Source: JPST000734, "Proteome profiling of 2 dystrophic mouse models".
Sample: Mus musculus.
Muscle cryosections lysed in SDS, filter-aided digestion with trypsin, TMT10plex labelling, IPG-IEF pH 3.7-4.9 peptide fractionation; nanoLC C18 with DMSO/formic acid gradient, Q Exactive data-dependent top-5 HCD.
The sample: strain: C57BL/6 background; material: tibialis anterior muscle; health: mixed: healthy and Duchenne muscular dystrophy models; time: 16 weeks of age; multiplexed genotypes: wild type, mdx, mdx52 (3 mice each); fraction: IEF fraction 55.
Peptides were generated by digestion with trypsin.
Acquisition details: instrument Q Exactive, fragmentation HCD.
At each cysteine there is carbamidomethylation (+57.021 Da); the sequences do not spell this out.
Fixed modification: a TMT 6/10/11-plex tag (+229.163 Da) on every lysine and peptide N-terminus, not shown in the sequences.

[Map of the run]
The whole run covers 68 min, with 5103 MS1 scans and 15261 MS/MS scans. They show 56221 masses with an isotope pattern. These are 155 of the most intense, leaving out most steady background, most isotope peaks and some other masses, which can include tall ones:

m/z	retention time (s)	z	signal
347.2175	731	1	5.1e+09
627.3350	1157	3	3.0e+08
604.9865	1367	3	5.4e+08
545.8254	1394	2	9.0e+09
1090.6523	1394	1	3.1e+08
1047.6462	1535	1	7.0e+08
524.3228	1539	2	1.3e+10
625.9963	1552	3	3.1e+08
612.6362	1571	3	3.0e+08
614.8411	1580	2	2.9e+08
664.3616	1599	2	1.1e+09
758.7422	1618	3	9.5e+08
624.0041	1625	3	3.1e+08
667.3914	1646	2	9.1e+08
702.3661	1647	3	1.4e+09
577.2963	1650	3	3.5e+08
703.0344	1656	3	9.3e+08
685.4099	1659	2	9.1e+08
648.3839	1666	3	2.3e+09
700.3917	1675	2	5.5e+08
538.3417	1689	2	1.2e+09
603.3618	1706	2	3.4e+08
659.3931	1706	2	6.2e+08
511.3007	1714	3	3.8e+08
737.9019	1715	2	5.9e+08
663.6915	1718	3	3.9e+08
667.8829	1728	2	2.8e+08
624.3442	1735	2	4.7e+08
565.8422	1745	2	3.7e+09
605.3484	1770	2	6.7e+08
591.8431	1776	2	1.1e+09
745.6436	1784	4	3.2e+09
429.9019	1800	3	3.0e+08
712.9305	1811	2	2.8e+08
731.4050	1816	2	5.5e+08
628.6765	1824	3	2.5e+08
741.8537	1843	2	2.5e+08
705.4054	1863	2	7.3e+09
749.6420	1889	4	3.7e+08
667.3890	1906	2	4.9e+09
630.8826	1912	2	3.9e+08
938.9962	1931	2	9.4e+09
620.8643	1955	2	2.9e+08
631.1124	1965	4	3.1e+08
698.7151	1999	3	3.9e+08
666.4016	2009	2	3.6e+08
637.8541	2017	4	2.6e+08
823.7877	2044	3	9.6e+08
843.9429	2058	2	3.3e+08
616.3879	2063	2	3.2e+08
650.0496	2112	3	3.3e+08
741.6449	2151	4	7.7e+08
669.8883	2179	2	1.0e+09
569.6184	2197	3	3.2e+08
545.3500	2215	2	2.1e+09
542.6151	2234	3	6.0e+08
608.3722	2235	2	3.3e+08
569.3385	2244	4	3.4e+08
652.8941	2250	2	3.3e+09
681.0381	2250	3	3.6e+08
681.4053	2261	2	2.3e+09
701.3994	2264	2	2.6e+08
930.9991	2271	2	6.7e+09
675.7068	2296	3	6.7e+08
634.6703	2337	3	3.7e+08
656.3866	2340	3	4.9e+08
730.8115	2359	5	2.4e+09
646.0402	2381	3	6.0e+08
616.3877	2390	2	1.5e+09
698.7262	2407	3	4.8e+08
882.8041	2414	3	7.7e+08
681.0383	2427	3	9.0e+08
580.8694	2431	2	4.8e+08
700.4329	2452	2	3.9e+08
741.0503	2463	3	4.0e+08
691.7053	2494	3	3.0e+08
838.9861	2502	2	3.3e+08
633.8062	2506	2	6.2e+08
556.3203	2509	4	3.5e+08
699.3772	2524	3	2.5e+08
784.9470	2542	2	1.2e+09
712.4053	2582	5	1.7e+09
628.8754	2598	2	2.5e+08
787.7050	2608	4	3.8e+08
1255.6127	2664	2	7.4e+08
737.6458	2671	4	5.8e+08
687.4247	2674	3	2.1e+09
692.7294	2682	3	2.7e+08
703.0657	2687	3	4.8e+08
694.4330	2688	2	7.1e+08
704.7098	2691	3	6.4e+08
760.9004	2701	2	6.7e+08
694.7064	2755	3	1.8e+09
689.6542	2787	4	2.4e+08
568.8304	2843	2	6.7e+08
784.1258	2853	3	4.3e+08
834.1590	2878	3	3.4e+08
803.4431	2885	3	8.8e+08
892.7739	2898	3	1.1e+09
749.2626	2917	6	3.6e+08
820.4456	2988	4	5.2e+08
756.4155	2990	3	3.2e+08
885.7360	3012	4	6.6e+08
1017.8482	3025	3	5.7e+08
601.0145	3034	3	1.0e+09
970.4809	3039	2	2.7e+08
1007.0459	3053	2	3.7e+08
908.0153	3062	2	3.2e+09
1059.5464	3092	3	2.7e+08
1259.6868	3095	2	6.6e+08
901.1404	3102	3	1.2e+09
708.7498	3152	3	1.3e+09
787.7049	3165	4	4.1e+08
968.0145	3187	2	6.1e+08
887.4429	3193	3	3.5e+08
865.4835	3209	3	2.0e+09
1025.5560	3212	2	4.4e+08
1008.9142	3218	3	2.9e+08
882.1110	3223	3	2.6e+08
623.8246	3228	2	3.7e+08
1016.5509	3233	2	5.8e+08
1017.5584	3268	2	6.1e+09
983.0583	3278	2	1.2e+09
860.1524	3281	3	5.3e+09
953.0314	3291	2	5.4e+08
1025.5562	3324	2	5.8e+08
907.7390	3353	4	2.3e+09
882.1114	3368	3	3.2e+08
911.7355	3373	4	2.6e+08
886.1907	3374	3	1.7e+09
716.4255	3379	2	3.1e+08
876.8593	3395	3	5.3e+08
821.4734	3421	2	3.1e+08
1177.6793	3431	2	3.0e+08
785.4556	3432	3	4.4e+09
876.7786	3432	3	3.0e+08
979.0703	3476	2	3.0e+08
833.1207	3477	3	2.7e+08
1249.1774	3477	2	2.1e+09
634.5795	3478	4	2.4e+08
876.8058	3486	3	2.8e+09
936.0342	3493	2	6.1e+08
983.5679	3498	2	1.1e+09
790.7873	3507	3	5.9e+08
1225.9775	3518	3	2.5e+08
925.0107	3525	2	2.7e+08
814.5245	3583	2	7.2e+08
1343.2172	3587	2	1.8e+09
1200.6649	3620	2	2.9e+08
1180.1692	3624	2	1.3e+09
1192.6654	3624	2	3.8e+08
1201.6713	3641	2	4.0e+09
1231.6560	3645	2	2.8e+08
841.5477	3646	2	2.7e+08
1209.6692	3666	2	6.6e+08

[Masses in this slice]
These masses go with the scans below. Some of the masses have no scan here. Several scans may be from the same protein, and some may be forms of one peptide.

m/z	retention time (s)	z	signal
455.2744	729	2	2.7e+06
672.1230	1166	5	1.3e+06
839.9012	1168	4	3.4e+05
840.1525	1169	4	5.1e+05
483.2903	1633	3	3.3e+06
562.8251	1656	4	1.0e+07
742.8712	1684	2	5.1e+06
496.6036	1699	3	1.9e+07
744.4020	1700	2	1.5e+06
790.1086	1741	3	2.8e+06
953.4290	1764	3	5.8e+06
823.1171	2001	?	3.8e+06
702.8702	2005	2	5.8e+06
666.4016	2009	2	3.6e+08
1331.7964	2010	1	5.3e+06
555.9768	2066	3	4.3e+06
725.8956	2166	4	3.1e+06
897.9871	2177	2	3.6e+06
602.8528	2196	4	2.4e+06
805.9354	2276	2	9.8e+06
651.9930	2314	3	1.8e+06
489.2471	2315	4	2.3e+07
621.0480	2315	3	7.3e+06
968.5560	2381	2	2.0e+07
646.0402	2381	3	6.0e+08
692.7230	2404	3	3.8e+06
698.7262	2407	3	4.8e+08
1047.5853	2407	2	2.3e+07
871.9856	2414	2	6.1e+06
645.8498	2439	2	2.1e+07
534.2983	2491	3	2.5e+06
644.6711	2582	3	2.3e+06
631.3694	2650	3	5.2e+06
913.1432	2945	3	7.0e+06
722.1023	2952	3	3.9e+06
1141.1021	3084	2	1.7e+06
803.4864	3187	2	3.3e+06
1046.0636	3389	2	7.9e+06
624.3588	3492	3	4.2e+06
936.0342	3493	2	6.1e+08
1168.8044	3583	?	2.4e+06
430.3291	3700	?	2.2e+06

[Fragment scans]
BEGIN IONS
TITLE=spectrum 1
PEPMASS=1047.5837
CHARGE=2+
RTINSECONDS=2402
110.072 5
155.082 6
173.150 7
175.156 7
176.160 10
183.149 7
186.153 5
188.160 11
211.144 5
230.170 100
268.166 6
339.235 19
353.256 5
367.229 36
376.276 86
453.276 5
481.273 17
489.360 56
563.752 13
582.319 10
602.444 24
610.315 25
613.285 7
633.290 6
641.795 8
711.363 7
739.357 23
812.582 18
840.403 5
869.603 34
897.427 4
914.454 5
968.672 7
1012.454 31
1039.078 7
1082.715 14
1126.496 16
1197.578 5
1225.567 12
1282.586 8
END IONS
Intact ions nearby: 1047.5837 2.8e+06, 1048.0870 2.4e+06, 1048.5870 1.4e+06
Peptide call: HNEETGDNVGPLIIK [0.99]
Assignments: 110.07 immonium H, 155.08 internal GP, 183.15 internal PL-CO, 211.14 internal PL, 230.17 tag ion, 268.17 internal GPL, 339.24 a_1, 367.23 b_1, 376.28 y_1, 453.28 a_2, 481.27 b_2, 489.36 y_2, 563.75 b_8(2+), 582.32 a_3, 602.44 y_3, 610.32 b_3, 613.29 b_9(2+), 633.29 b_10-NH3(2+), 641.80 b_10(2+), 711.36 a_4, 739.36 b_4, 812.58 y_5, 840.40 b_5, 869.60 y_6, 897.43 b_6, 968.67 y_7, 1012.45 b_7, 1039.08 precursor-NH3(2+), 1082.72 y_8, 1126.50 b_8, 1197.58 a_9, 1225.57 b_9, 1282.59 b_10

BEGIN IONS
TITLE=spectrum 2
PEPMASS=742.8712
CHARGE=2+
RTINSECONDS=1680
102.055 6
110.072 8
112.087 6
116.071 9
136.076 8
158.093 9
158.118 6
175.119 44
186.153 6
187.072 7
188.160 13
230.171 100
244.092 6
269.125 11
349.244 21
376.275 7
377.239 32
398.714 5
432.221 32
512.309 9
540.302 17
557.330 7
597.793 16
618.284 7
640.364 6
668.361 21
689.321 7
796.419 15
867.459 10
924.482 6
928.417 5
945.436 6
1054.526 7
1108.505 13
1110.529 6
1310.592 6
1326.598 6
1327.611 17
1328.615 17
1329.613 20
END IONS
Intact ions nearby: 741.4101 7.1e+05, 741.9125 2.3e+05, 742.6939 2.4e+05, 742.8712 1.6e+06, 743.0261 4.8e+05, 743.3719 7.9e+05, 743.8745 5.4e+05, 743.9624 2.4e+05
Peptide call: FYQQAGEGAER [0.99]
Assignments: 102.06 immonium E, 112.09 immonium R-NH3, 136.08 immonium Y, 158.09 y_1-NH3, 175.12 y_1, 187.07 internal GE, 230.17 tag ion, 244.09 internal GEG, 349.24 a_1, 377.24 b_1, 432.22 y_4, 512.31 a_2, 540.30 b_2, 618.28 y_6, 640.36 a_3, 668.36 b_3, 689.32 y_7, 796.42 b_4, 867.46 b_5, 924.48 b_6, 928.42 y_9-NH3, 945.44 y_9, 1108.51 y_10

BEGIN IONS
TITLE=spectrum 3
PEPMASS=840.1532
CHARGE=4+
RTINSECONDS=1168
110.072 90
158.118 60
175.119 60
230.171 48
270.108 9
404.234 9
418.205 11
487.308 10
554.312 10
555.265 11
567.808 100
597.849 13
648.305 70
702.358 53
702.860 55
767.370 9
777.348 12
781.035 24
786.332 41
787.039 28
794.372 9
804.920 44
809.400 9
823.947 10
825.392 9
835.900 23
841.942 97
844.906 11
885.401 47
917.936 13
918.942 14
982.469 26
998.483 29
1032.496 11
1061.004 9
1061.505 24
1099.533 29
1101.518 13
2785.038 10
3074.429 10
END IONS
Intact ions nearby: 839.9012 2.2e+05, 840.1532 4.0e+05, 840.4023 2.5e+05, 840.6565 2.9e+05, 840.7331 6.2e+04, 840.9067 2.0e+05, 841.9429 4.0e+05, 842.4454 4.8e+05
Peptide call: SSEDEKPGDESSQQTGHTIVCAHQDR as its M+1 isotope [0.99]
Assignments: 110.07 immonium H, 175.12 y_1, 230.17 tag ion, 270.11 internal PGD, 404.23 b_2, 418.21 y_3, 487.31 internal EK, 555.27 y_4, 567.81 b_6(2+), 648.31 b_4, 702.36 b_9(2+), 702.86 b_9(2+) isotope, 777.35 b_5, 786.33 y_6, 787.04 b_18(3+), 844.91 b_12-H2O(2+), 885.40 y_7, 917.94 b_13(2+), 998.48 y_8, 1032.50 b_15(2+), 1061.00 b_16(2+), 1061.51 b_25(3+), 1099.53 y_9

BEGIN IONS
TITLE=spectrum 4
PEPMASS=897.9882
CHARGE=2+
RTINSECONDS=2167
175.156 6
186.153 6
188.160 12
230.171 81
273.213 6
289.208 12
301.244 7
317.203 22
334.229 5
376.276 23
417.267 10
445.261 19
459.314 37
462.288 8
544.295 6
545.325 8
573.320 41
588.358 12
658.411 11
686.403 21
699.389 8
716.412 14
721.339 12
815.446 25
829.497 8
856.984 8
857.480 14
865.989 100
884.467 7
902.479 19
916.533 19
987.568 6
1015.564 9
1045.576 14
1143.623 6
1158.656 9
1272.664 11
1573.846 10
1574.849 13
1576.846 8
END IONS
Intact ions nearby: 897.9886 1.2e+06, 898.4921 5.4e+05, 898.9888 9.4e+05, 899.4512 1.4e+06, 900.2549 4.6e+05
Peptide call: SQQLESLQEM[Oxidation]K [0.99]
Assignments: 230.17 tag ion, 289.21 a_1, 317.20 b_1, 376.28 y_1, 417.27 a_2, 445.26 b_2, 459.31 y_2-CH4SO, 545.33 a_3, 573.32 b_3, 588.36 y_3-CH4SO, 658.41 a_4, 686.40 b_4, 716.41 y_4-CH4SO, 815.45 b_5, 829.50 y_5-CH4SO, 865.99 precursor-CH4SO(2+), 884.47 b_6-H2O, 902.48 b_6, 916.53 y_6-CH4SO, 987.57 a_7, 1015.56 b_7, 1045.58 y_7-CH4SO, 1143.62 b_8, 1158.66 y_8-CH4SO, 1272.66 b_9

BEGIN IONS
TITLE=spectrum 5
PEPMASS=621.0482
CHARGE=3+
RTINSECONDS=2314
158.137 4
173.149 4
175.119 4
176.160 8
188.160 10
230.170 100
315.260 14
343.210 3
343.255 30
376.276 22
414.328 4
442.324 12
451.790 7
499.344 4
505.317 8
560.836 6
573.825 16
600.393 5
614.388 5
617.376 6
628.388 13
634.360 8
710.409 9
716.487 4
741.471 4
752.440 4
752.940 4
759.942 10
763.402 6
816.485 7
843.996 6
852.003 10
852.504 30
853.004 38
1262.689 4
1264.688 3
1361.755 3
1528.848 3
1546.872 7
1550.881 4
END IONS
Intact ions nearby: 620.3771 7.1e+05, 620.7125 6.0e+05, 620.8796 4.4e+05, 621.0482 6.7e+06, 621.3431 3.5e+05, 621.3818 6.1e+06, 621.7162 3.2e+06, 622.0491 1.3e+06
Peptide call: LVGEIKEEEK [0.99]
Assignments: 230.17 tag ion, 315.26 a_1, 343.26 b_1, 376.28 y_1, 414.33 a_2, 442.32 b_2, 499.34 b_3, 505.32 y_2, 560.84 y_5(2+), 600.39 a_4, 614.39 b_7(2+), 617.38 y_6(2+), 628.39 b_4, 634.36 y_3, 710.41 y_8(2+), 741.47 b_5, 759.94 y_9(2+), 763.40 y_4

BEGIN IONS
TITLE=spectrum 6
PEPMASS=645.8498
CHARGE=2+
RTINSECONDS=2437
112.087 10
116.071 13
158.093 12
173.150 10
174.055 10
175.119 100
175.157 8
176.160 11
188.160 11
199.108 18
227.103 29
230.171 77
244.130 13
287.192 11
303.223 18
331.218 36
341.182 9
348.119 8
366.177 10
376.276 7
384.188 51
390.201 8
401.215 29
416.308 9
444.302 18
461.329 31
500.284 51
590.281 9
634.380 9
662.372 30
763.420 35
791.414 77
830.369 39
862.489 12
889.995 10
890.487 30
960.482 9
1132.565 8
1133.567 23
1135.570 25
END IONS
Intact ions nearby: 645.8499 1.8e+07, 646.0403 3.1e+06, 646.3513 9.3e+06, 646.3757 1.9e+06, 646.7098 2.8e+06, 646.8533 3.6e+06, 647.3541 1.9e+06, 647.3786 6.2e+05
Peptide call: TIW[Dioxidation]EVPER [0.90]
Assignments: 112.09 immonium R-NH3, 158.09 y_1-NH3, 175.12 y_1, 199.11 internal PE-CO, 227.10 internal PE, 230.17 tag ion, 303.22 a_1, 331.22 b_1, 348.12 internal W[Dioxidation]E, 384.19 y_3-NH3, 401.22 y_3, 416.31 a_2, 444.30 b_2, 500.28 y_4, 634.38 a_3, 662.37 b_3, 763.42 a_4, 791.41 b_4, 830.37 y_6-NH3, 862.49 a_5, 890.49 b_5, 960.48 y_7

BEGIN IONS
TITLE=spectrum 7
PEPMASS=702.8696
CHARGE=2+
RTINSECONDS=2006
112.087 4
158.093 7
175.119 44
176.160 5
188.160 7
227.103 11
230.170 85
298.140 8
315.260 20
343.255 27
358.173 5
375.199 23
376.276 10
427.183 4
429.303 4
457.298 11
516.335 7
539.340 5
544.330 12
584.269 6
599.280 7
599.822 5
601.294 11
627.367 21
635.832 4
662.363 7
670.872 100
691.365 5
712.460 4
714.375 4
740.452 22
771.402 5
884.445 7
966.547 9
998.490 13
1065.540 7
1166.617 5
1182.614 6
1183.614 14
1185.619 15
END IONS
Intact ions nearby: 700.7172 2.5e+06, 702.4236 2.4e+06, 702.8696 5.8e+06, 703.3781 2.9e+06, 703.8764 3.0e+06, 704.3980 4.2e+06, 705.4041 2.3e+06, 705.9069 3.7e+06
Peptide call: LNSM[Oxidation]LPEAER [0.99]
Assignments: 112.09 immonium R-NH3, 158.09 y_1-NH3, 175.12 y_1, 230.17 tag ion, 298.14 internal PEA, 315.26 a_1, 343.26 b_1, 358.17 y_3-NH3, 375.20 y_3, 427.18 internal PEAE, 429.30 a_2, 457.30 b_2, 516.34 a_3, 544.33 b_3, 584.27 y_5-NH3, 601.29 y_5, 627.37 b_4-CH4SO, 670.87 precursor-CH4SO(2+), 691.37 b_4, 714.38 y_6, 740.45 b_5-CH4SO, 884.45 y_8-CH4SO, 966.55 b_7-CH4SO, 998.49 y_9-CH4SO

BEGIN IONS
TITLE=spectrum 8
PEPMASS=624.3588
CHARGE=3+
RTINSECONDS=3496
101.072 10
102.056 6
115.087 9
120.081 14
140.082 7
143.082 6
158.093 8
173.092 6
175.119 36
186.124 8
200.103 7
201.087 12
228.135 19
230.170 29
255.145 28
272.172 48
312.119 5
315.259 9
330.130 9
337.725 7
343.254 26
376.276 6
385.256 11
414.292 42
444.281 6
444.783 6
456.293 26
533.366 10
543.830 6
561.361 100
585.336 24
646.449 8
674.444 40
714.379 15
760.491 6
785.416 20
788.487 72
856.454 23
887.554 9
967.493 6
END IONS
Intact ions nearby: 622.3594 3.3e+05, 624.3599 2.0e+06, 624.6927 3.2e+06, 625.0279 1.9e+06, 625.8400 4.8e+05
Peptide call: LAFLNVQAAEEALPR [0.99]
Assignments: 101.07 immonium Q, 102.06 immonium E, 115.09 internal AA-CO, 120.08 immonium F, 143.08 internal AA, 158.09 y_1-NH3, 173.09 internal AE-CO, 175.12 y_1, 200.10 internal QA, 201.09 internal AE, 228.14 internal LN, 230.17 tag ion, 255.15 y_2-NH3, 272.17 y_2, 312.12 internal AEE-H2O, 315.26 a_1, 330.13 internal AEE, 343.25 b_1, 385.26 y_3, 414.29 b_2, 456.29 y_4, 533.37 a_3, 561.36 b_3, 585.34 y_5, 646.45 a_4, 674.44 b_4, 714.38 y_6, 760.49 a_5, 785.42 y_7, 788.49 b_5, 856.45 y_8, 887.55 b_6, 967.49 y_9-NH3

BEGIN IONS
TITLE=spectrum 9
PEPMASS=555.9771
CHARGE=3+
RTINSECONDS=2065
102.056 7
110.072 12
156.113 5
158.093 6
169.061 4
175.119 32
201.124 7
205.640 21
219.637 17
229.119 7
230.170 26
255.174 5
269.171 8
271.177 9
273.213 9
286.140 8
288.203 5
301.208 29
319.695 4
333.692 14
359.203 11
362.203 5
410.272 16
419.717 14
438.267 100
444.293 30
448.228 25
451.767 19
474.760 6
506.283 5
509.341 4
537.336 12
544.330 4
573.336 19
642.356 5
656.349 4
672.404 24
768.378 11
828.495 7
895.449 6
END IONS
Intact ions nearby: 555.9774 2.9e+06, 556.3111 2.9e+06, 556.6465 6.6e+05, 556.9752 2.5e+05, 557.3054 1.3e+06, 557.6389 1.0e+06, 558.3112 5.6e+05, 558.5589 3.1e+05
Peptide call: AHVEGDGVVEGVIR [0.99]
Assignments: 102.06 immonium E, 110.07 immonium H, 158.09 y_1-NH3, 175.12 y_1, 201.12 internal VE-CO, 219.64 b_2(2+), 229.12 internal VE, 230.17 tag ion, 269.17 b_3(2+), 271.18 y_2-NH3, 273.21 a_1, 286.14 internal VEG, 288.20 y_2, 301.21 b_1, 333.69 b_4(2+), 362.20 b_5(2+), 410.27 a_2, 419.72 b_6(2+), 438.27 b_2, 444.29 y_4, 448.23 b_7(2+), 509.34 a_3, 537.34 b_3, 573.34 y_5, 672.40 y_6, 828.50 y_8, 895.45 b_7

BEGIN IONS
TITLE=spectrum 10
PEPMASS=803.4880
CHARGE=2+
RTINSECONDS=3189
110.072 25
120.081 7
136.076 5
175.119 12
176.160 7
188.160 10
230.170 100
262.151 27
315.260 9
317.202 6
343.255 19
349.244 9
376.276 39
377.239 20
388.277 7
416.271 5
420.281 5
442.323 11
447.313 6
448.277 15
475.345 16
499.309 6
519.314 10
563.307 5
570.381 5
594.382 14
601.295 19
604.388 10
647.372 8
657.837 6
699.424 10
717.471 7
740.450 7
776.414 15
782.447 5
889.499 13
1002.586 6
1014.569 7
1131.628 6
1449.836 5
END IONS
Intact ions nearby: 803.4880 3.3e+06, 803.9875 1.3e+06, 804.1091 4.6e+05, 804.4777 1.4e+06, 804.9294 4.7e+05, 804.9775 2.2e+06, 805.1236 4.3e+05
Peptide call: FAAQELIEVK [0.99]
Assignments: 120.08 immonium F, 230.17 tag ion, 349.24 a_1, 376.28 y_1, 377.24 b_1, 420.28 a_2, 448.28 b_2, 475.35 y_2, 519.31 b_3, 604.39 y_3, 647.37 b_4, 717.47 y_4, 776.41 b_5, 889.50 b_6, 1002.59 b_7, 1131.63 b_8
Probably mixed in: LVQEVTDFAK (2+, m/z 804.48): 442.32 b_2, 447.31 y_2, 570.38 b_3, 594.38 y_3, 699.42 b_4, 1014.57 b_7

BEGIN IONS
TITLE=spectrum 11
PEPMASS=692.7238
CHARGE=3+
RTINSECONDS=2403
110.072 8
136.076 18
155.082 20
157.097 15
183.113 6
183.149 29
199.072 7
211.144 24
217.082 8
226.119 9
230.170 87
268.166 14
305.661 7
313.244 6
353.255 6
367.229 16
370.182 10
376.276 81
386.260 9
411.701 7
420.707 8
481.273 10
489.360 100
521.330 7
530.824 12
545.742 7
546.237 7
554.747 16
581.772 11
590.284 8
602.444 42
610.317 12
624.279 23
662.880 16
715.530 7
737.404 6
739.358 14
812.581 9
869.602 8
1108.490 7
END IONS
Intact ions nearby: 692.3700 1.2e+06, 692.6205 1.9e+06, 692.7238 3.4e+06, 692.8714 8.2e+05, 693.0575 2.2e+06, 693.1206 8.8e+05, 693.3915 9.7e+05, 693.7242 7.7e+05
Against scan 1, this peptide measures about 18.00 Da lighter. Shared peaks include that scan's b_2, b_3, b_4, y_1, y_2, y_3, y_5 and y_6. Moved by the same mass, divided by the ion's charge: scan 1's b_8 to 1108.49, b_8(2+) to 554.75.
Peptide call: HNEETGD[Dehydrated]NVGPLIIK [0.70]; HNEET[Dehydrated]GDNVGPLIIK [0.15]; none of these [0.15]
Assignments, assuming the first: 110.07 immonium H, 155.08 internal GP, 157.10 internal VG, 183.15 internal PL-CO, 211.14 internal PL, 230.17 tag ion, 268.17 internal GPL, 305.66 b_3(2+), 367.23 b_1, 370.18 b_4(2+), 376.28 y_1, 411.70 b_5-H2O(2+), 420.71 b_5(2+), 481.27 b_2, 489.36 y_2, 545.74 b_8-H2O(2+), 546.24 b_8-NH3(2+), 554.75 b_8(2+), 602.44 y_3, 610.32 b_3, 624.28 b_10-NH3(2+), 715.53 y_4, 739.36 b_4, 812.58 y_5, 869.60 y_6, 1108.49 b_8

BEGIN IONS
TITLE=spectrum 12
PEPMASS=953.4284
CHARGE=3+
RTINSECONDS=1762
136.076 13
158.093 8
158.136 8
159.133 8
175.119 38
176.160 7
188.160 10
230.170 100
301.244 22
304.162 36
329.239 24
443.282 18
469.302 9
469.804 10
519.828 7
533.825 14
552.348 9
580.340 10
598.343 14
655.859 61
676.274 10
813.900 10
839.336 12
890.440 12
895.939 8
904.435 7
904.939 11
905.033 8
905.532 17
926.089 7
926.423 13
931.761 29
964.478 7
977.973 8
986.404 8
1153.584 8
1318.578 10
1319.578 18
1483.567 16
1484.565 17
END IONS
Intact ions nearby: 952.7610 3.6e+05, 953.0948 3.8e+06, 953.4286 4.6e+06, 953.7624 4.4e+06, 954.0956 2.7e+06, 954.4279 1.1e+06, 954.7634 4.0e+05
Peptide call: VNHKEEDSCSYFYCM[Oxidation]EER as its M+1 isotope [0.99]
Assignments: 136.08 immonium Y, 158.09 y_1-NH3, 175.12 y_1, 230.17 tag ion, 301.24 a_1, 304.16 y_2, 329.24 b_1, 443.28 b_2, 469.30 b_4(2+), 469.80 b_4(2+) isotope, 533.83 b_5(2+), 552.35 a_3, 580.34 b_3, 598.34 b_6(2+), 655.86 b_7(2+), 676.27 y_5-CH4SO, 813.90 b_10-H2O(2+), 839.34 y_6-CH4SO, 904.44 b_11(2+), 904.94 b_11(2+) isotope, 931.76 precursor-CH4SO(3+), 977.97 b_12(2+), 986.40 y_7-CH4SO, 1483.57 y_11-CH4SO, 1484.57 y_11-CH4SO isotope

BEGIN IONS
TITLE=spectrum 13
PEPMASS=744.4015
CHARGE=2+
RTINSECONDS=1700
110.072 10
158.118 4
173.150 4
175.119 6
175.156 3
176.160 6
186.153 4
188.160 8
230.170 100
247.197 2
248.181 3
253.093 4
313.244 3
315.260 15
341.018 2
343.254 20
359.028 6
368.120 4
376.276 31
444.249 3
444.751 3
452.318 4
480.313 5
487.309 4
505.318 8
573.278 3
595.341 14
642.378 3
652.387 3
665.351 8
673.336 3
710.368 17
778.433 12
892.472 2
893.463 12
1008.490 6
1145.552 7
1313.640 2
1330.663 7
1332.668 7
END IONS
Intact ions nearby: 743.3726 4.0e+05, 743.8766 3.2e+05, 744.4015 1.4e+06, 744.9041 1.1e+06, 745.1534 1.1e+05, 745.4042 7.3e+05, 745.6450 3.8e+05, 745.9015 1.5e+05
Peptide call: LHDDLCEK [0.99]
Assignments: 110.07 immonium H, 230.17 tag ion, 253.09 internal HD, 315.26 a_1, 343.25 b_1, 368.12 internal HDD, 376.28 y_1, 452.32 a_2, 480.31 b_2, 487.31 y_2-H2O, 505.32 y_2, 573.28 y_7(2+), 595.34 b_3, 665.35 y_3, 710.37 b_4, 778.43 y_4, 893.46 y_5, 1008.49 y_6, 1145.55 y_7

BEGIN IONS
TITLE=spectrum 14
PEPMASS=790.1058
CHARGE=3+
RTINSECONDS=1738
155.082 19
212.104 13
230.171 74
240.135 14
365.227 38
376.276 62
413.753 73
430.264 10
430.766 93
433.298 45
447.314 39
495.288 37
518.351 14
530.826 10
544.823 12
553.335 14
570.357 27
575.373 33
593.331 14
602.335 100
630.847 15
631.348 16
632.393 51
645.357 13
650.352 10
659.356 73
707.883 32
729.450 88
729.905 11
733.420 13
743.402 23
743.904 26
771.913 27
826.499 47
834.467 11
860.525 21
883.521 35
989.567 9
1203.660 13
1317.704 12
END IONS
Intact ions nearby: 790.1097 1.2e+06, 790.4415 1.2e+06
Peptide call: SAKDEVDGGPAGPPGGAAK [0.99]
Assignments: 155.08 internal GP, 212.10 internal GGP, 230.17 tag ion, 365.23 y_6(2+), 376.28 y_1, 413.75 y_7(2+), 430.77 b_4(2+), 447.31 y_2, 495.29 b_5(2+), 518.35 y_3, 544.82 b_6(2+), 575.37 y_4, 593.33 b_7-H2O(2+), 602.34 b_7(2+), 630.85 b_8(2+), 631.35 b_8(2+) isotope, 632.39 y_5, 650.35 b_9-H2O(2+), 659.36 b_9(2+), 707.88 b_10(2+), 729.45 y_6, 743.40 b_11(2+), 743.90 b_11(2+) isotope, 771.91 b_12(2+), 826.50 y_7, 860.53 b_4, 883.52 y_8, 989.57 b_5, 1203.66 b_7, 1317.70 b_9

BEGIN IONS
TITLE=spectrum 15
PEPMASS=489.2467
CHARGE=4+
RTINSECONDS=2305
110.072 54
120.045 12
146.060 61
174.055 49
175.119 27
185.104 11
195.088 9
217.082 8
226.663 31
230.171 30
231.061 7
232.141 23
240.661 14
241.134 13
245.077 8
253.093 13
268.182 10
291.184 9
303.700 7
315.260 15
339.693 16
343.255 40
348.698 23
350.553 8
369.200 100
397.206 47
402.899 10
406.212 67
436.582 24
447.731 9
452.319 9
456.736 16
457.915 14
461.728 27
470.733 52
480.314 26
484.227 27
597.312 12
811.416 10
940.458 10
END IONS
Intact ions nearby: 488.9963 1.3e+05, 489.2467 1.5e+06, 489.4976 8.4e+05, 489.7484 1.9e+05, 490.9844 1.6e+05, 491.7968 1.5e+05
Peptide call: LHTDDELNW[Trp->Kynurenin]LDHGR [0.85]; none of these [0.15]
Assignments: 110.07 immonium H, 175.12 y_1, 185.10 y_3(2+), 195.09 internal HG, 217.08 internal TD, 230.17 tag ion, 231.06 internal DD, 232.14 y_2, 240.66 b_2(2+), 245.08 internal DE, 253.09 internal DH, 291.18 b_3(2+), 315.26 a_1, 339.69 b_4-H2O(2+), 343.26 b_1, 348.70 b_4(2+), 369.20 y_3, 397.21 b_5-H2O(2+), 406.21 b_5(2+), 452.32 a_2, 461.73 b_6-H2O(2+), 470.73 b_6(2+), 480.31 b_2, 484.23 y_4, 597.31 y_5, 811.42 b_5, 940.46 b_6

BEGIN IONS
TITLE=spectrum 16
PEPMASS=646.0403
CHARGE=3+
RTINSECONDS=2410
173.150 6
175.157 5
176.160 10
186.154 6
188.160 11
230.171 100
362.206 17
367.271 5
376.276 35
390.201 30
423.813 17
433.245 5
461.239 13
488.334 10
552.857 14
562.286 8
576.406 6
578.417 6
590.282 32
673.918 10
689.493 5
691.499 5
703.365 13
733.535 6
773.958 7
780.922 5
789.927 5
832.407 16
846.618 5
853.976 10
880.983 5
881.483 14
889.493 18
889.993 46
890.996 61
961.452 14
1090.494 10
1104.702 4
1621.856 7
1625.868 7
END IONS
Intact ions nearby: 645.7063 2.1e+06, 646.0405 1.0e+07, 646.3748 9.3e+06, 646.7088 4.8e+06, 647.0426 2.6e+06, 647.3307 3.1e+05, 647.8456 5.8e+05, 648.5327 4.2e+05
Peptide call: DTHQVEELKK with a sodium ion in place of a proton (+21.982 Da) (unlocalised) [0.90]
Assignments: 230.17 tag ion, 367.27 y_2(2+), 376.28 y_1, 423.81 y_3(2+), 488.33 y_4(2+), 552.86 y_5(2+), 733.54 y_2, 780.92 b_9(2+), 832.41 b_5, 846.62 y_3, 961.45 b_6, 1090.49 b_7, 1104.70 y_5

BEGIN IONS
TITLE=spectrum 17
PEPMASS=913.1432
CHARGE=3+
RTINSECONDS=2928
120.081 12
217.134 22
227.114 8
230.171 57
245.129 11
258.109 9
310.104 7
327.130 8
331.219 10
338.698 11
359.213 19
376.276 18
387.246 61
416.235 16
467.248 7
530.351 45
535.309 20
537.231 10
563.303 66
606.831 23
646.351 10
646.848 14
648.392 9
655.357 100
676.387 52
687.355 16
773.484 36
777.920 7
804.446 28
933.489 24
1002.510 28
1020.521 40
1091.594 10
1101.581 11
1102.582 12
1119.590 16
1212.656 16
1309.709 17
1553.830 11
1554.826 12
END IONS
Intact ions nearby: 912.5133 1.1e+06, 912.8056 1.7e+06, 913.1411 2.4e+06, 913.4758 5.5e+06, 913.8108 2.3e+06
Peptide call: EGFLQESVPFPPM[Oxidation]SGDSRPGK as its M+1 isotope [0.85]; EGFLQESVPFP[Oxidation]PMSGDSRPGK as its M+1 isotope [0.05]; EGFLQESVPFPP[Oxidation]MSGDSRPGK as its M+1 isotope [0.05]
Assignments, assuming the first: 120.08 immonium F, 217.13 internal PF-CO, 230.17 tag ion, 245.13 internal PF, 258.11 internal QE, 331.22 a_1, 359.21 b_1, 376.28 y_1, 387.25 y_5(2+), 416.24 b_2, 530.35 y_3, 535.31 a_3, 563.30 b_3, 648.39 a_4, 655.36 y_11-CH4SO(2+), 676.39 b_4, 687.36 y_11(2+), 773.48 y_5, 804.45 b_5, 933.49 b_6, 1002.51 b_7-H2O, 1020.52 b_7, 1091.59 a_8, 1101.58 b_8-H2O, 1102.58 b_8-H2O isotope, 1119.59 b_8, 1212.66 y_10-CH4SO, 1309.71 y_11-CH4SO, 1553.83 y_13-CH4SO, 1554.83 y_13-CH4SO isotope

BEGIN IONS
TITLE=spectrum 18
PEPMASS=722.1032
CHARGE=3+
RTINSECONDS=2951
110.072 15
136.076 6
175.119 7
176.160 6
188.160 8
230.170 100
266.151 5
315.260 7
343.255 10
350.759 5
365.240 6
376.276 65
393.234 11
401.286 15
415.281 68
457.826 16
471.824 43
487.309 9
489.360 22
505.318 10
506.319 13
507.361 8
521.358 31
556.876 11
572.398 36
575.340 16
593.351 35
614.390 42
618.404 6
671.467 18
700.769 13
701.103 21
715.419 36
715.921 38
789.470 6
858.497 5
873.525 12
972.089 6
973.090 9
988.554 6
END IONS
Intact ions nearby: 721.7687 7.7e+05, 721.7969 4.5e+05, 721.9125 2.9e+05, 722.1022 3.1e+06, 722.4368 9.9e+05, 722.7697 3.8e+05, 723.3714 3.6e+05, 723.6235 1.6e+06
Peptide call: LKEIVADSDVM[Oxidation]LK [0.99]
Assignments: 230.17 tag ion, 315.26 a_1, 343.26 b_1, 350.76 b_2(2+), 376.28 y_1, 415.28 b_3(2+), 471.82 b_4(2+), 487.31 internal KE, 489.36 y_2, 521.36 b_5(2+), 556.88 b_6(2+), 572.40 y_3-CH4SO, 614.39 b_7(2+), 671.47 y_4-CH4SO, 700.77 precursor-CH4SO(3+), 701.10 precursor-CH4SO(3+) isotope, 715.42 b_9(2+), 715.92 b_9(2+) isotope, 873.53 y_6-CH4SO, 988.55 y_7-CH4SO

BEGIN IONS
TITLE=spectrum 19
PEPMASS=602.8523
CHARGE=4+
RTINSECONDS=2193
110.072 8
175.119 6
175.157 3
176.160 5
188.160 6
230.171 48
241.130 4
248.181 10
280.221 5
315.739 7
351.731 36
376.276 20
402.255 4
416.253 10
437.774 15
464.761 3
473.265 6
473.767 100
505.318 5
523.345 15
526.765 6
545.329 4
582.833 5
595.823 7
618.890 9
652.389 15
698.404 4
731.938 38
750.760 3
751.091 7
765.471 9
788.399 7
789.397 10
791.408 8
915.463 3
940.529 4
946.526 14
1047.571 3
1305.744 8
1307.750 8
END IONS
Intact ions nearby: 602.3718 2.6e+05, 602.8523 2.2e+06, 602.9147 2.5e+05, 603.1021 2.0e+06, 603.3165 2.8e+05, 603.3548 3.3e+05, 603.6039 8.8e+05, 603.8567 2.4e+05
Peptide call: KDEDPENKIEFK [0.99]
Assignments: 230.17 tag ion, 351.73 b_2(2+), 376.28 y_1, 416.25 b_3(2+), 464.76 b_4-H2O(2+), 473.77 b_4(2+), 523.35 y_2, 618.89 y_6(2+), 652.39 y_3, 698.40 internal PENK, 731.94 y_8(2+), 765.47 y_4, 940.53 internal PENKIE, 946.53 b_4

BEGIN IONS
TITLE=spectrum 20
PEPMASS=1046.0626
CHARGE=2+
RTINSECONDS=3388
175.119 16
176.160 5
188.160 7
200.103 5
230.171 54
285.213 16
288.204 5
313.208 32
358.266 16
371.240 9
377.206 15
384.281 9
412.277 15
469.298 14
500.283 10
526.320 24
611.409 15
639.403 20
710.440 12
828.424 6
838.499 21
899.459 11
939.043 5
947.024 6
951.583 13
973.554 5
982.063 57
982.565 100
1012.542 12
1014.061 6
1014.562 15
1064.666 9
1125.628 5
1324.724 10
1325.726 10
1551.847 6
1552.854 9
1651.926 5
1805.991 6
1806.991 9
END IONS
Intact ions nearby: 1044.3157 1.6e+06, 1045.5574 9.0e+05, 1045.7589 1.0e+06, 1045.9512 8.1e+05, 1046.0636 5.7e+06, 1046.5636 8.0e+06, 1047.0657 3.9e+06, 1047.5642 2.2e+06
Peptide call: M[Oxidation]VGGIAQIIAAQEEM[Oxidation]LR [0.60]; none of these [0.40]
Assignments: 175.12 y_1, 230.17 tag ion, 288.20 y_2, 371.24 y_3-CH4SO, 377.21 b_1, 412.28 b_2-CH4SO, 469.30 b_3-CH4SO, 500.28 y_4-CH4SO, 526.32 b_4-CH4SO, 639.40 b_5-CH4SO, 710.44 b_6-CH4SO, 828.42 y_7-CH4SO, 838.50 b_7-CH4SO, 899.46 y_8-CH4SO, 951.58 b_8-CH4SO, 1012.54 y_9-CH4SO, 1014.06 precursor-CH4SO(2+), 1064.67 b_9-CH4SO, 1125.63 y_10-CH4SO, 1324.72 y_12-CH4SO, 1325.73 y_12-CH4SO isotope, 1551.85 y_15-CH4SO, 1552.85 y_15-CH4SO isotope

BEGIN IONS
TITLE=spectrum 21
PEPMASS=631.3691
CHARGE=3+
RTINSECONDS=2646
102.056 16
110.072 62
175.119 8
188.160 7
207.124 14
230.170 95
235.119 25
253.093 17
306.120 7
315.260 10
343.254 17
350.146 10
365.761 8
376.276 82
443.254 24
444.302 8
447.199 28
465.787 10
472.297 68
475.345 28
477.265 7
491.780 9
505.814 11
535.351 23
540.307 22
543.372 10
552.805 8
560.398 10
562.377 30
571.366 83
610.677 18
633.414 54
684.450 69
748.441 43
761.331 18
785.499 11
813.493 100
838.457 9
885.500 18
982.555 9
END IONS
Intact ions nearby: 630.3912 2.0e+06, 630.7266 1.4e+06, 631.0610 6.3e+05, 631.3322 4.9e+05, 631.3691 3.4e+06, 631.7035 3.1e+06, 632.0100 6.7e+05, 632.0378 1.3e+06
Peptide call: LEVLEPPHDASVK [0.99]
Assignments: 102.06 immonium E, 110.07 immonium H, 207.12 internal PH-CO, 230.17 tag ion, 235.12 internal PH, 253.09 internal HD, 315.26 a_1, 343.25 b_1, 350.15 internal PHD, 376.28 y_1, 443.25 y_6(2+), 444.30 a_2, 447.20 internal PPHD, 472.30 b_2, 475.35 y_2, 491.78 y_7(2+), 540.31 y_8(2+), 543.37 a_3, 562.38 y_3, 571.37 b_3, 633.41 y_4, 684.45 b_4, 748.44 y_5, 785.50 a_5, 813.49 b_5, 885.50 y_6, 982.56 y_7

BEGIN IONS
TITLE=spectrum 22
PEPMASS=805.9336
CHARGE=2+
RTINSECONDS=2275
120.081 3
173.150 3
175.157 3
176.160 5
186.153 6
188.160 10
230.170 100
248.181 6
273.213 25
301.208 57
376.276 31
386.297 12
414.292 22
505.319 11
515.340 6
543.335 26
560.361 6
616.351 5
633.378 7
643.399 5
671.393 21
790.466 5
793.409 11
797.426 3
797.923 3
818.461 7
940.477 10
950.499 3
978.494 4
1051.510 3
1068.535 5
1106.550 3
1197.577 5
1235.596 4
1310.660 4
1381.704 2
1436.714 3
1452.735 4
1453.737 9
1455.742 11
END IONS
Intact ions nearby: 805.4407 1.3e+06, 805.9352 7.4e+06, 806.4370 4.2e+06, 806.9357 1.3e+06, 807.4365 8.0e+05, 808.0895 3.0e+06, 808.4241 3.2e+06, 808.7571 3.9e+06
Peptide call: AIEQFCQEK [0.99]
Assignments: 120.08 immonium F, 230.17 tag ion, 273.21 a_1, 301.21 b_1, 376.28 y_1, 386.30 a_2, 414.29 b_2, 505.32 y_2, 515.34 a_3, 543.34 b_3, 616.35 y_3-NH3, 633.38 y_3, 643.40 a_4, 671.39 b_4, 790.47 a_5, 793.41 y_4, 797.43 precursor-NH3(2+), 797.92 precursor-NH3(2+) isotope, 818.46 b_5, 940.48 y_5, 950.50 a_6, 978.49 b_6, 1051.51 y_6-NH3, 1068.54 y_6, 1106.55 b_7, 1197.58 y_7, 1235.60 b_8, 1310.66 y_8

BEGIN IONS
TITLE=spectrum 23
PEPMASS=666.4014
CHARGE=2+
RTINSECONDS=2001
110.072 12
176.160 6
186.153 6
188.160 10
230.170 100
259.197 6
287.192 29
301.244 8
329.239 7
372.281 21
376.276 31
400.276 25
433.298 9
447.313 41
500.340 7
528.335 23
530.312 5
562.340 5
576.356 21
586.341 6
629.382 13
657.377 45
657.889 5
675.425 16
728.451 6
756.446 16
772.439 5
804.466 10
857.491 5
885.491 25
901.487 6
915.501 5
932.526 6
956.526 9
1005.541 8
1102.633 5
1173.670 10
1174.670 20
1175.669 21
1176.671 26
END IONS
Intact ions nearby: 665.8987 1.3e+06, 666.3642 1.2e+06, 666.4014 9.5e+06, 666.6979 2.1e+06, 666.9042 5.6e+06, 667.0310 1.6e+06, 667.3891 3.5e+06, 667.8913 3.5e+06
Peptide call: GLQEVEAK [0.99]
Assignments: 230.17 tag ion, 259.20 a_1, 287.19 b_1, 372.28 a_2, 376.28 y_1, 400.28 b_2, 447.31 y_2, 500.34 a_3, 528.34 b_3, 576.36 y_3, 629.38 a_4, 657.38 b_4, 657.89 precursor-NH3(2+), 675.43 y_4, 728.45 a_5, 756.45 b_5, 804.47 y_5, 857.49 a_6, 885.49 b_6, 915.50 y_6-NH3, 932.53 y_6, 956.53 b_7
Probably mixed in: VSNLEEGK (2+, m/z 667.39): 433.30 y_2, 530.31 b_3, 562.34 y_3, 772.44 b_5, 901.49 b_6, 1005.54 y_7

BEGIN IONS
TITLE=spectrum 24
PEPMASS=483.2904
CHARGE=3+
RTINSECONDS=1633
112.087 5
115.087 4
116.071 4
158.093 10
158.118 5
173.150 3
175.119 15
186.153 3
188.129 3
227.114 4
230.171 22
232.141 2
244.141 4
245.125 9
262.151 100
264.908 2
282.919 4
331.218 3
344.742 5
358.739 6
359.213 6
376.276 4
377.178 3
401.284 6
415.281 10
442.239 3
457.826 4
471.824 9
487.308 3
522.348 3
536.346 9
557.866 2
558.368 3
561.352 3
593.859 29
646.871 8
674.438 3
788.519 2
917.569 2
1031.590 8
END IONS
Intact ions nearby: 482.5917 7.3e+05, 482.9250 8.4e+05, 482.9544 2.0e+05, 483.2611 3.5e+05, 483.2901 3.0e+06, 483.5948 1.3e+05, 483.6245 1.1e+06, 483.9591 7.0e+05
Peptide call: EKLLEDSR [0.99]
Assignments: 112.09 immonium R-NH3, 158.09 y_1-NH3, 175.12 y_1, 230.17 tag ion, 244.14 y_2-H2O, 245.13 y_2-NH3, 262.15 y_2, 331.22 a_1, 358.74 b_2(2+), 359.21 b_1, 377.18 y_3, 415.28 b_3(2+), 471.82 b_4(2+), 536.35 b_5(2+), 593.86 b_6(2+)

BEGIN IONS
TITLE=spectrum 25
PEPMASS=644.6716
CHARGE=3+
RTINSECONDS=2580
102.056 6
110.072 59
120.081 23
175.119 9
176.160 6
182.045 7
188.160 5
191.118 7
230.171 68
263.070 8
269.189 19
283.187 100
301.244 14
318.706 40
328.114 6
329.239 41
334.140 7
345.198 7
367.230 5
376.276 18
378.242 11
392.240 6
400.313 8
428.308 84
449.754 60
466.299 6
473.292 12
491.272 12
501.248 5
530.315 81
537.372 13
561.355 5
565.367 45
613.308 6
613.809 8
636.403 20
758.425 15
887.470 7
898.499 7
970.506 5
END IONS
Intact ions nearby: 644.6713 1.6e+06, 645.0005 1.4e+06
Peptide call: VVHAFDM[Oxidation]EDLGD[Dehydrated]K [0.90]
Assignments: 102.06 immonium E, 110.07 immonium H, 120.08 immonium F, 230.17 tag ion, 263.07 internal DM[Oxidation], 283.19 b_3(2+), 301.24 a_1, 318.71 b_4(2+), 329.24 b_1, 334.14 internal AFD, 376.28 y_1, 392.24 b_5(2+), 400.31 a_2, 428.31 b_2, 449.75 b_6(2+), 473.29 y_2, 530.32 y_3, 537.37 a_3, 565.37 b_3, 636.40 b_4, 758.43 y_5, 887.47 y_6, 898.50 b_6, 970.51 y_7-CH4SO

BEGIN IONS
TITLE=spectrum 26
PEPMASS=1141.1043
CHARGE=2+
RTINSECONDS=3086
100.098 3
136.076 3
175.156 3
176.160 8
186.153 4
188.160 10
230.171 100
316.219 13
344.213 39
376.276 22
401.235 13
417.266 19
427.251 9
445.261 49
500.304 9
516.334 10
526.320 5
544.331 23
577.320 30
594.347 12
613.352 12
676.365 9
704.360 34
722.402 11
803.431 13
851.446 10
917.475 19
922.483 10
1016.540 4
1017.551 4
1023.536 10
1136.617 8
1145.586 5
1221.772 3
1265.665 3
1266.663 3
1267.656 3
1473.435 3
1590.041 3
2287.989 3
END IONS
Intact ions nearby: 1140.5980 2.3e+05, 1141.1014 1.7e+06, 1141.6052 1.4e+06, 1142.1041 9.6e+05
Peptide call: NTVCVNVELTAEQW[Dioxidation]K [0.90]
Assignments: 230.17 tag ion, 316.22 a_1, 344.21 b_1, 376.28 y_1, 417.27 a_2, 427.25 b_2-H2O, 445.26 b_2, 516.33 a_3, 526.32 b_3-H2O, 544.33 b_3, 577.32 y_2-NH3, 594.35 y_2, 676.37 a_4, 704.36 b_4, 722.40 y_3, 803.43 b_5, 851.45 y_4, 917.48 b_6, 922.48 y_5, 1016.54 b_7, 1017.55 b_7 isotope, 1023.54 y_6, 1136.62 y_7, 1145.59 b_8, 1265.67 y_8, 1266.66 y_8 isotope, 1267.66 y_8 2nd isotope

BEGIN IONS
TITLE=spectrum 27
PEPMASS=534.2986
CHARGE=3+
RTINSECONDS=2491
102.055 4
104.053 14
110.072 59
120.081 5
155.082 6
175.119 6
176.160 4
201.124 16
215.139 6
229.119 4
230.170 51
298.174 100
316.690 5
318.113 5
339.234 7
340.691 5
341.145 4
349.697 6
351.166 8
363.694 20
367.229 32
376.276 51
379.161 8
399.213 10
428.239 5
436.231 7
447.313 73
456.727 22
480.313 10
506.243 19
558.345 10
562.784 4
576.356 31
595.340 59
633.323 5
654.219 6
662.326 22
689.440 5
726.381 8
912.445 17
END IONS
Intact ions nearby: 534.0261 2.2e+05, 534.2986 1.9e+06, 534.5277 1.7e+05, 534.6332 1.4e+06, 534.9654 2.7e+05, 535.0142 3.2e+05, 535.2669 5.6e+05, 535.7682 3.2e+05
Peptide call: HLDMADLEAK [0.99]
Assignments: 102.06 immonium E, 104.05 immonium M, 110.07 immonium H, 201.12 internal LD-CO, 229.12 internal LD, 230.17 tag ion, 298.17 b_3(2+), 318.11 internal DMA, 339.23 a_1, 363.69 b_4(2+), 367.23 b_1, 376.28 y_1, 399.21 b_5(2+), 447.31 y_2, 456.73 b_6(2+), 480.31 b_2, 558.35 y_3-H2O, 576.36 y_3, 595.34 b_3, 689.44 y_4, 726.38 b_4, 912.45 b_6

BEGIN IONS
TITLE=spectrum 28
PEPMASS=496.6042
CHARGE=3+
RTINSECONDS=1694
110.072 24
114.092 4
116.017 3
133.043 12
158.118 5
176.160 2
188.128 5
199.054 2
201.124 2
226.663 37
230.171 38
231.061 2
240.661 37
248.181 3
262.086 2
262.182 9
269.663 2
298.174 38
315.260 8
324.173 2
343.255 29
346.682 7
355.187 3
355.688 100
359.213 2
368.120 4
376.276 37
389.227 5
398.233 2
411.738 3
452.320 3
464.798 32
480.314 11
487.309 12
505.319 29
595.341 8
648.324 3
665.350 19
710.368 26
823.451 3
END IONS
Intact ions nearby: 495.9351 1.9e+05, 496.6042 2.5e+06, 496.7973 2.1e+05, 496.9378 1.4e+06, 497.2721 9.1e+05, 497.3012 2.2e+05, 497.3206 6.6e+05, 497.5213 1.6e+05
Same neutral mass as scan 13, in a different charge state and at about the same time. Shared peaks include that scan's b_1, b_2, b_3, b_4, y_1, y_2 and y_3.
Peptide call: LHDDLCEK [0.99]
Assignments: 110.07 immonium H, 133.04 immonium C(cam), 230.17 tag ion, 231.06 internal DD, 240.66 b_2(2+), 298.17 b_3(2+), 315.26 a_1, 324.17 y_3-H2O(2+), 343.26 b_1, 346.68 b_4-H2O(2+), 355.69 b_4(2+), 368.12 internal HDD, 376.28 y_1, 452.32 a_2, 480.31 b_2, 487.31 y_2-H2O, 505.32 y_2, 595.34 b_3, 648.32 y_3-NH3, 665.35 y_3, 710.37 b_4, 823.45 b_5

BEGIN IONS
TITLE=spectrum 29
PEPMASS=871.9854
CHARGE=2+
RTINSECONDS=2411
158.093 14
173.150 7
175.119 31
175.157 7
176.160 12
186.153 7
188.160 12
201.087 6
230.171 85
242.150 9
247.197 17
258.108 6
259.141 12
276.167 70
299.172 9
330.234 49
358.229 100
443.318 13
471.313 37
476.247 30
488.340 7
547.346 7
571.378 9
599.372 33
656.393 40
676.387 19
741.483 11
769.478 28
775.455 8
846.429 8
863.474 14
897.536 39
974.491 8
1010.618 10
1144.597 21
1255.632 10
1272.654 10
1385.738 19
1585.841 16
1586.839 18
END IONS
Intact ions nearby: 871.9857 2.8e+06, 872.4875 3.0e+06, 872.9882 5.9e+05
Peptide call: QLQGIQIQEAETR [0.99]
Assignments: 158.09 y_1-NH3, 175.12 y_1, 201.09 internal EA, 230.17 tag ion, 242.15 internal LQ, 258.11 internal QE, 259.14 y_2-NH3, 276.17 y_2, 299.17 internal LQG, 330.23 a_1, 358.23 b_1, 443.32 a_2, 471.31 b_2, 476.25 y_4, 571.38 a_3, 599.37 b_3, 656.39 b_4, 741.48 a_5, 769.48 b_5, 846.43 y_7, 863.47 precursor-NH3(2+), 897.54 b_6, 974.49 y_8, 1010.62 b_7, 1144.60 y_10, 1255.63 y_11-NH3, 1272.65 y_11, 1385.74 y_12

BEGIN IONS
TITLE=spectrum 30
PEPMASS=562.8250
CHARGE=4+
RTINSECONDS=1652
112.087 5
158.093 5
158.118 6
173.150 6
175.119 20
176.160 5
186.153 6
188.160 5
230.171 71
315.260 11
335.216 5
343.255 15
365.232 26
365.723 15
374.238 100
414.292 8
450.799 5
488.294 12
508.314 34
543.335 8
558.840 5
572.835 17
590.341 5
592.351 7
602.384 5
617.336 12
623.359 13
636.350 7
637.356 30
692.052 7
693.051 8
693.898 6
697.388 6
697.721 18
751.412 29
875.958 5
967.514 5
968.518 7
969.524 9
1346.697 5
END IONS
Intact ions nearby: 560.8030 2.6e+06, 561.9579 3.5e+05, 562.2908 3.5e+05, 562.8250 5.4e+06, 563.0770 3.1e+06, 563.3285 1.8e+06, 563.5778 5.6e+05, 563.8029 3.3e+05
Peptide call: IAEKDEEIDQSKR [0.75]; none of these [0.25]
Assignments: 112.09 immonium R-NH3, 158.09 y_1-NH3, 175.12 y_1, 230.17 tag ion, 315.26 a_1, 343.26 b_1, 365.23 y_4-H2O(2+), 365.72 y_4-NH3(2+), 374.24 y_4(2+), 414.29 b_2, 450.80 b_4(2+), 488.29 y_6(2+), 508.31 b_5(2+), 543.34 b_3, 572.84 b_6(2+), 602.38 y_3-NH3, 617.34 y_8(2+), 637.36 b_7(2+), 693.90 b_8(2+), 751.41 b_9(2+)

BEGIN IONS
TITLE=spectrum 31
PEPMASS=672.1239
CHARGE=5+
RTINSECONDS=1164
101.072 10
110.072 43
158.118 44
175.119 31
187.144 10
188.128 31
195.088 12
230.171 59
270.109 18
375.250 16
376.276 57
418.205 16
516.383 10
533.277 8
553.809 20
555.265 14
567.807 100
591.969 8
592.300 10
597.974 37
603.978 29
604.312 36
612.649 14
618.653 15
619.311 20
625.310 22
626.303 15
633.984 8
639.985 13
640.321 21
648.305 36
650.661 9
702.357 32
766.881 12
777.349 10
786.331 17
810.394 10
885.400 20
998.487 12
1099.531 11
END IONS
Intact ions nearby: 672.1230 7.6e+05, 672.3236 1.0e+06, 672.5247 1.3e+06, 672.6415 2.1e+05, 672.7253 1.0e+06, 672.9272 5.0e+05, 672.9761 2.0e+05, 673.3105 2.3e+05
Peptide call: SSEDEKPGDESSQQTGHTIVCAHQDR [0.99]
Assignments: 101.07 immonium Q, 110.07 immonium H, 175.12 y_1, 195.09 internal GH, 230.17 tag ion, 270.11 internal PGD, 418.21 y_3, 533.28 b_3, 555.27 y_4, 567.81 b_6(2+), 626.30 y_5, 648.31 b_4, 702.36 b_9(2+), 766.88 b_10(2+), 777.35 b_5, 786.33 y_6, 810.39 b_11(2+), 885.40 y_7, 998.49 y_8, 1099.53 y_9

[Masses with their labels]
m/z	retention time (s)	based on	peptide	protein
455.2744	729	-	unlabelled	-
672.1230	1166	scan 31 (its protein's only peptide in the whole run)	SSEDEKPGDESSQQTGHTIVCAHQDR	Acbd5 (rests on one peptide)
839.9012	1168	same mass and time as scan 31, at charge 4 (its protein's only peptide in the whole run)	SSEDEKPGDESSQQTGHTIVCAHQDR	Acbd5 (rests on one peptide)
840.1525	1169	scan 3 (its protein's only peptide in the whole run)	SSEDEKPGDESSQQTGHTIVCAHQDR as its M+1 isotope	Acbd5 (rests on one peptide)
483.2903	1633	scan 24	EKLLEDSR	Dmd
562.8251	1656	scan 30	IAEKDEEIDQSKR (uncertain)	-
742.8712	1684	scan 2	FYQQAGEGAER	Obscn
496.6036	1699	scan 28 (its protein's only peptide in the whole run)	LHDDLCEK	Lrrc47 (rests on one peptide)
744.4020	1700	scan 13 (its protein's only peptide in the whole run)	LHDDLCEK	Lrrc47 (rests on one peptide)
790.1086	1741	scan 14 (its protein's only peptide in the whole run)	SAKDEVDGGPAGPPGGAAK	Tmem30a (rests on one peptide)
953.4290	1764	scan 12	VNHKEEDSCSYFYCM[Oxidation]EER as its M+1 isotope	Mug1
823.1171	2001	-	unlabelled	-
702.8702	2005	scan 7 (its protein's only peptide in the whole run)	LNSM[Oxidation]LPEAER	Borcs5 (rests on one peptide)
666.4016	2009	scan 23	GLQEVEAK	Obscn
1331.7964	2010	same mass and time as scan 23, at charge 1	GLQEVEAK	Obscn
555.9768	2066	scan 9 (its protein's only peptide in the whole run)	AHVEGDGVVEGVIR	Smchd1 (rests on one peptide)
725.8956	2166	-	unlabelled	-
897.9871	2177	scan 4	SQQLESLQEM[Oxidation]K	Rabep1
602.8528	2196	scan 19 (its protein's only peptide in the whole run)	KDEDPENKIEFK	Ik (rests on one peptide)
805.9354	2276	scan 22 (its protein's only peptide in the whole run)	AIEQFCQEK	Adcy9 (rests on one peptide)
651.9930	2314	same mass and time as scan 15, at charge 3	LHTDDELNW[Trp->Kynurenin]LDHGR	Tln1
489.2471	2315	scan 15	LHTDDELNW[Trp->Kynurenin]LDHGR	Tln1
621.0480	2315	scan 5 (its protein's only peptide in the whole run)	LVGEIKEEEK	Sugt1 (rests on one peptide)
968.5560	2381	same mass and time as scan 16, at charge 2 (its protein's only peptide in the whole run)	DTHQVEELKK + a sodium ion in place of a proton (+21.982 Da) (site open)	Cgn (rests on one peptide)
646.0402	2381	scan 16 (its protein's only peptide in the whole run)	DTHQVEELKK and a sodium ion in place of a proton (+21.982 Da), position not fixed by the fragments	Cgn (rests on one peptide)
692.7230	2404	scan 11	HNEETGD[Dehydrated]NVGPLIIK (site uncertain)	Cisd1
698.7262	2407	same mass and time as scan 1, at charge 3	HNEETGDNVGPLIIK	Cisd1
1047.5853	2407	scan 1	HNEETGDNVGPLIIK	Cisd1
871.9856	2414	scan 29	QLQGIQIQEAETR	Rabep1
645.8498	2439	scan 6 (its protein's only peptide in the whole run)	TIW[Dioxidation]EVPER	Mapk14 (rests on one peptide)
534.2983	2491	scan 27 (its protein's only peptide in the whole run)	HLDMADLEAK	Gcat (rests on one peptide)
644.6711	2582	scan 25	VVHAFDM[Oxidation]EDLGD[Dehydrated]K	Cisd1
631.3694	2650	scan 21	LEVLEPPHDASVK	Obscn
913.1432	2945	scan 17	EGFLQESVPFPPM[Oxidation]SGDSRPGK as its M+1 isotope (site uncertain)	Obscn
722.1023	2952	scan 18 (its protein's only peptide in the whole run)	LKEIVADSDVM[Oxidation]LK	Nt5c3a (rests on one peptide)
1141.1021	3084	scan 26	NTVCVNVELTAEQW[Dioxidation]K	Kif5b
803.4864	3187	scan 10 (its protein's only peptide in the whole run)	FAAQELIEVK	Mettl3 (rests on one peptide)
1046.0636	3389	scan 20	M[Oxidation]VGGIAQIIAAQEEM[Oxidation]LR (uncertain)	Tln1, if the peptide is right
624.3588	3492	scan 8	LAFLNVQAAEEALPR	Gpd2
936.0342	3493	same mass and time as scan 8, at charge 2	LAFLNVQAAEEALPR	Gpd2
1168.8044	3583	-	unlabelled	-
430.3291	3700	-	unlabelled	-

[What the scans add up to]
- Scans 1, 11 and 25: 2 peptides of CDGSH iron-sulfur domain-containing protein 1 (Cisd1, Q91WS0). These scans cover residues 56-68 and 90-104 of its 108 residues.
- Scans 2, 17, 21 and 23: 4 peptides of Obscurin (Obscn, A2AAJ9). These scans cover residues 2515-2522, 5378-5390, 7821-7831 and 7950-7970 of its 8886 residues.
- Scans 4 and 29: 2 peptides of Rab GTPase-binding effector protein 1 (Rabep1, O35551). These scans cover residues 542-554 and 766-776 of its 862 residues.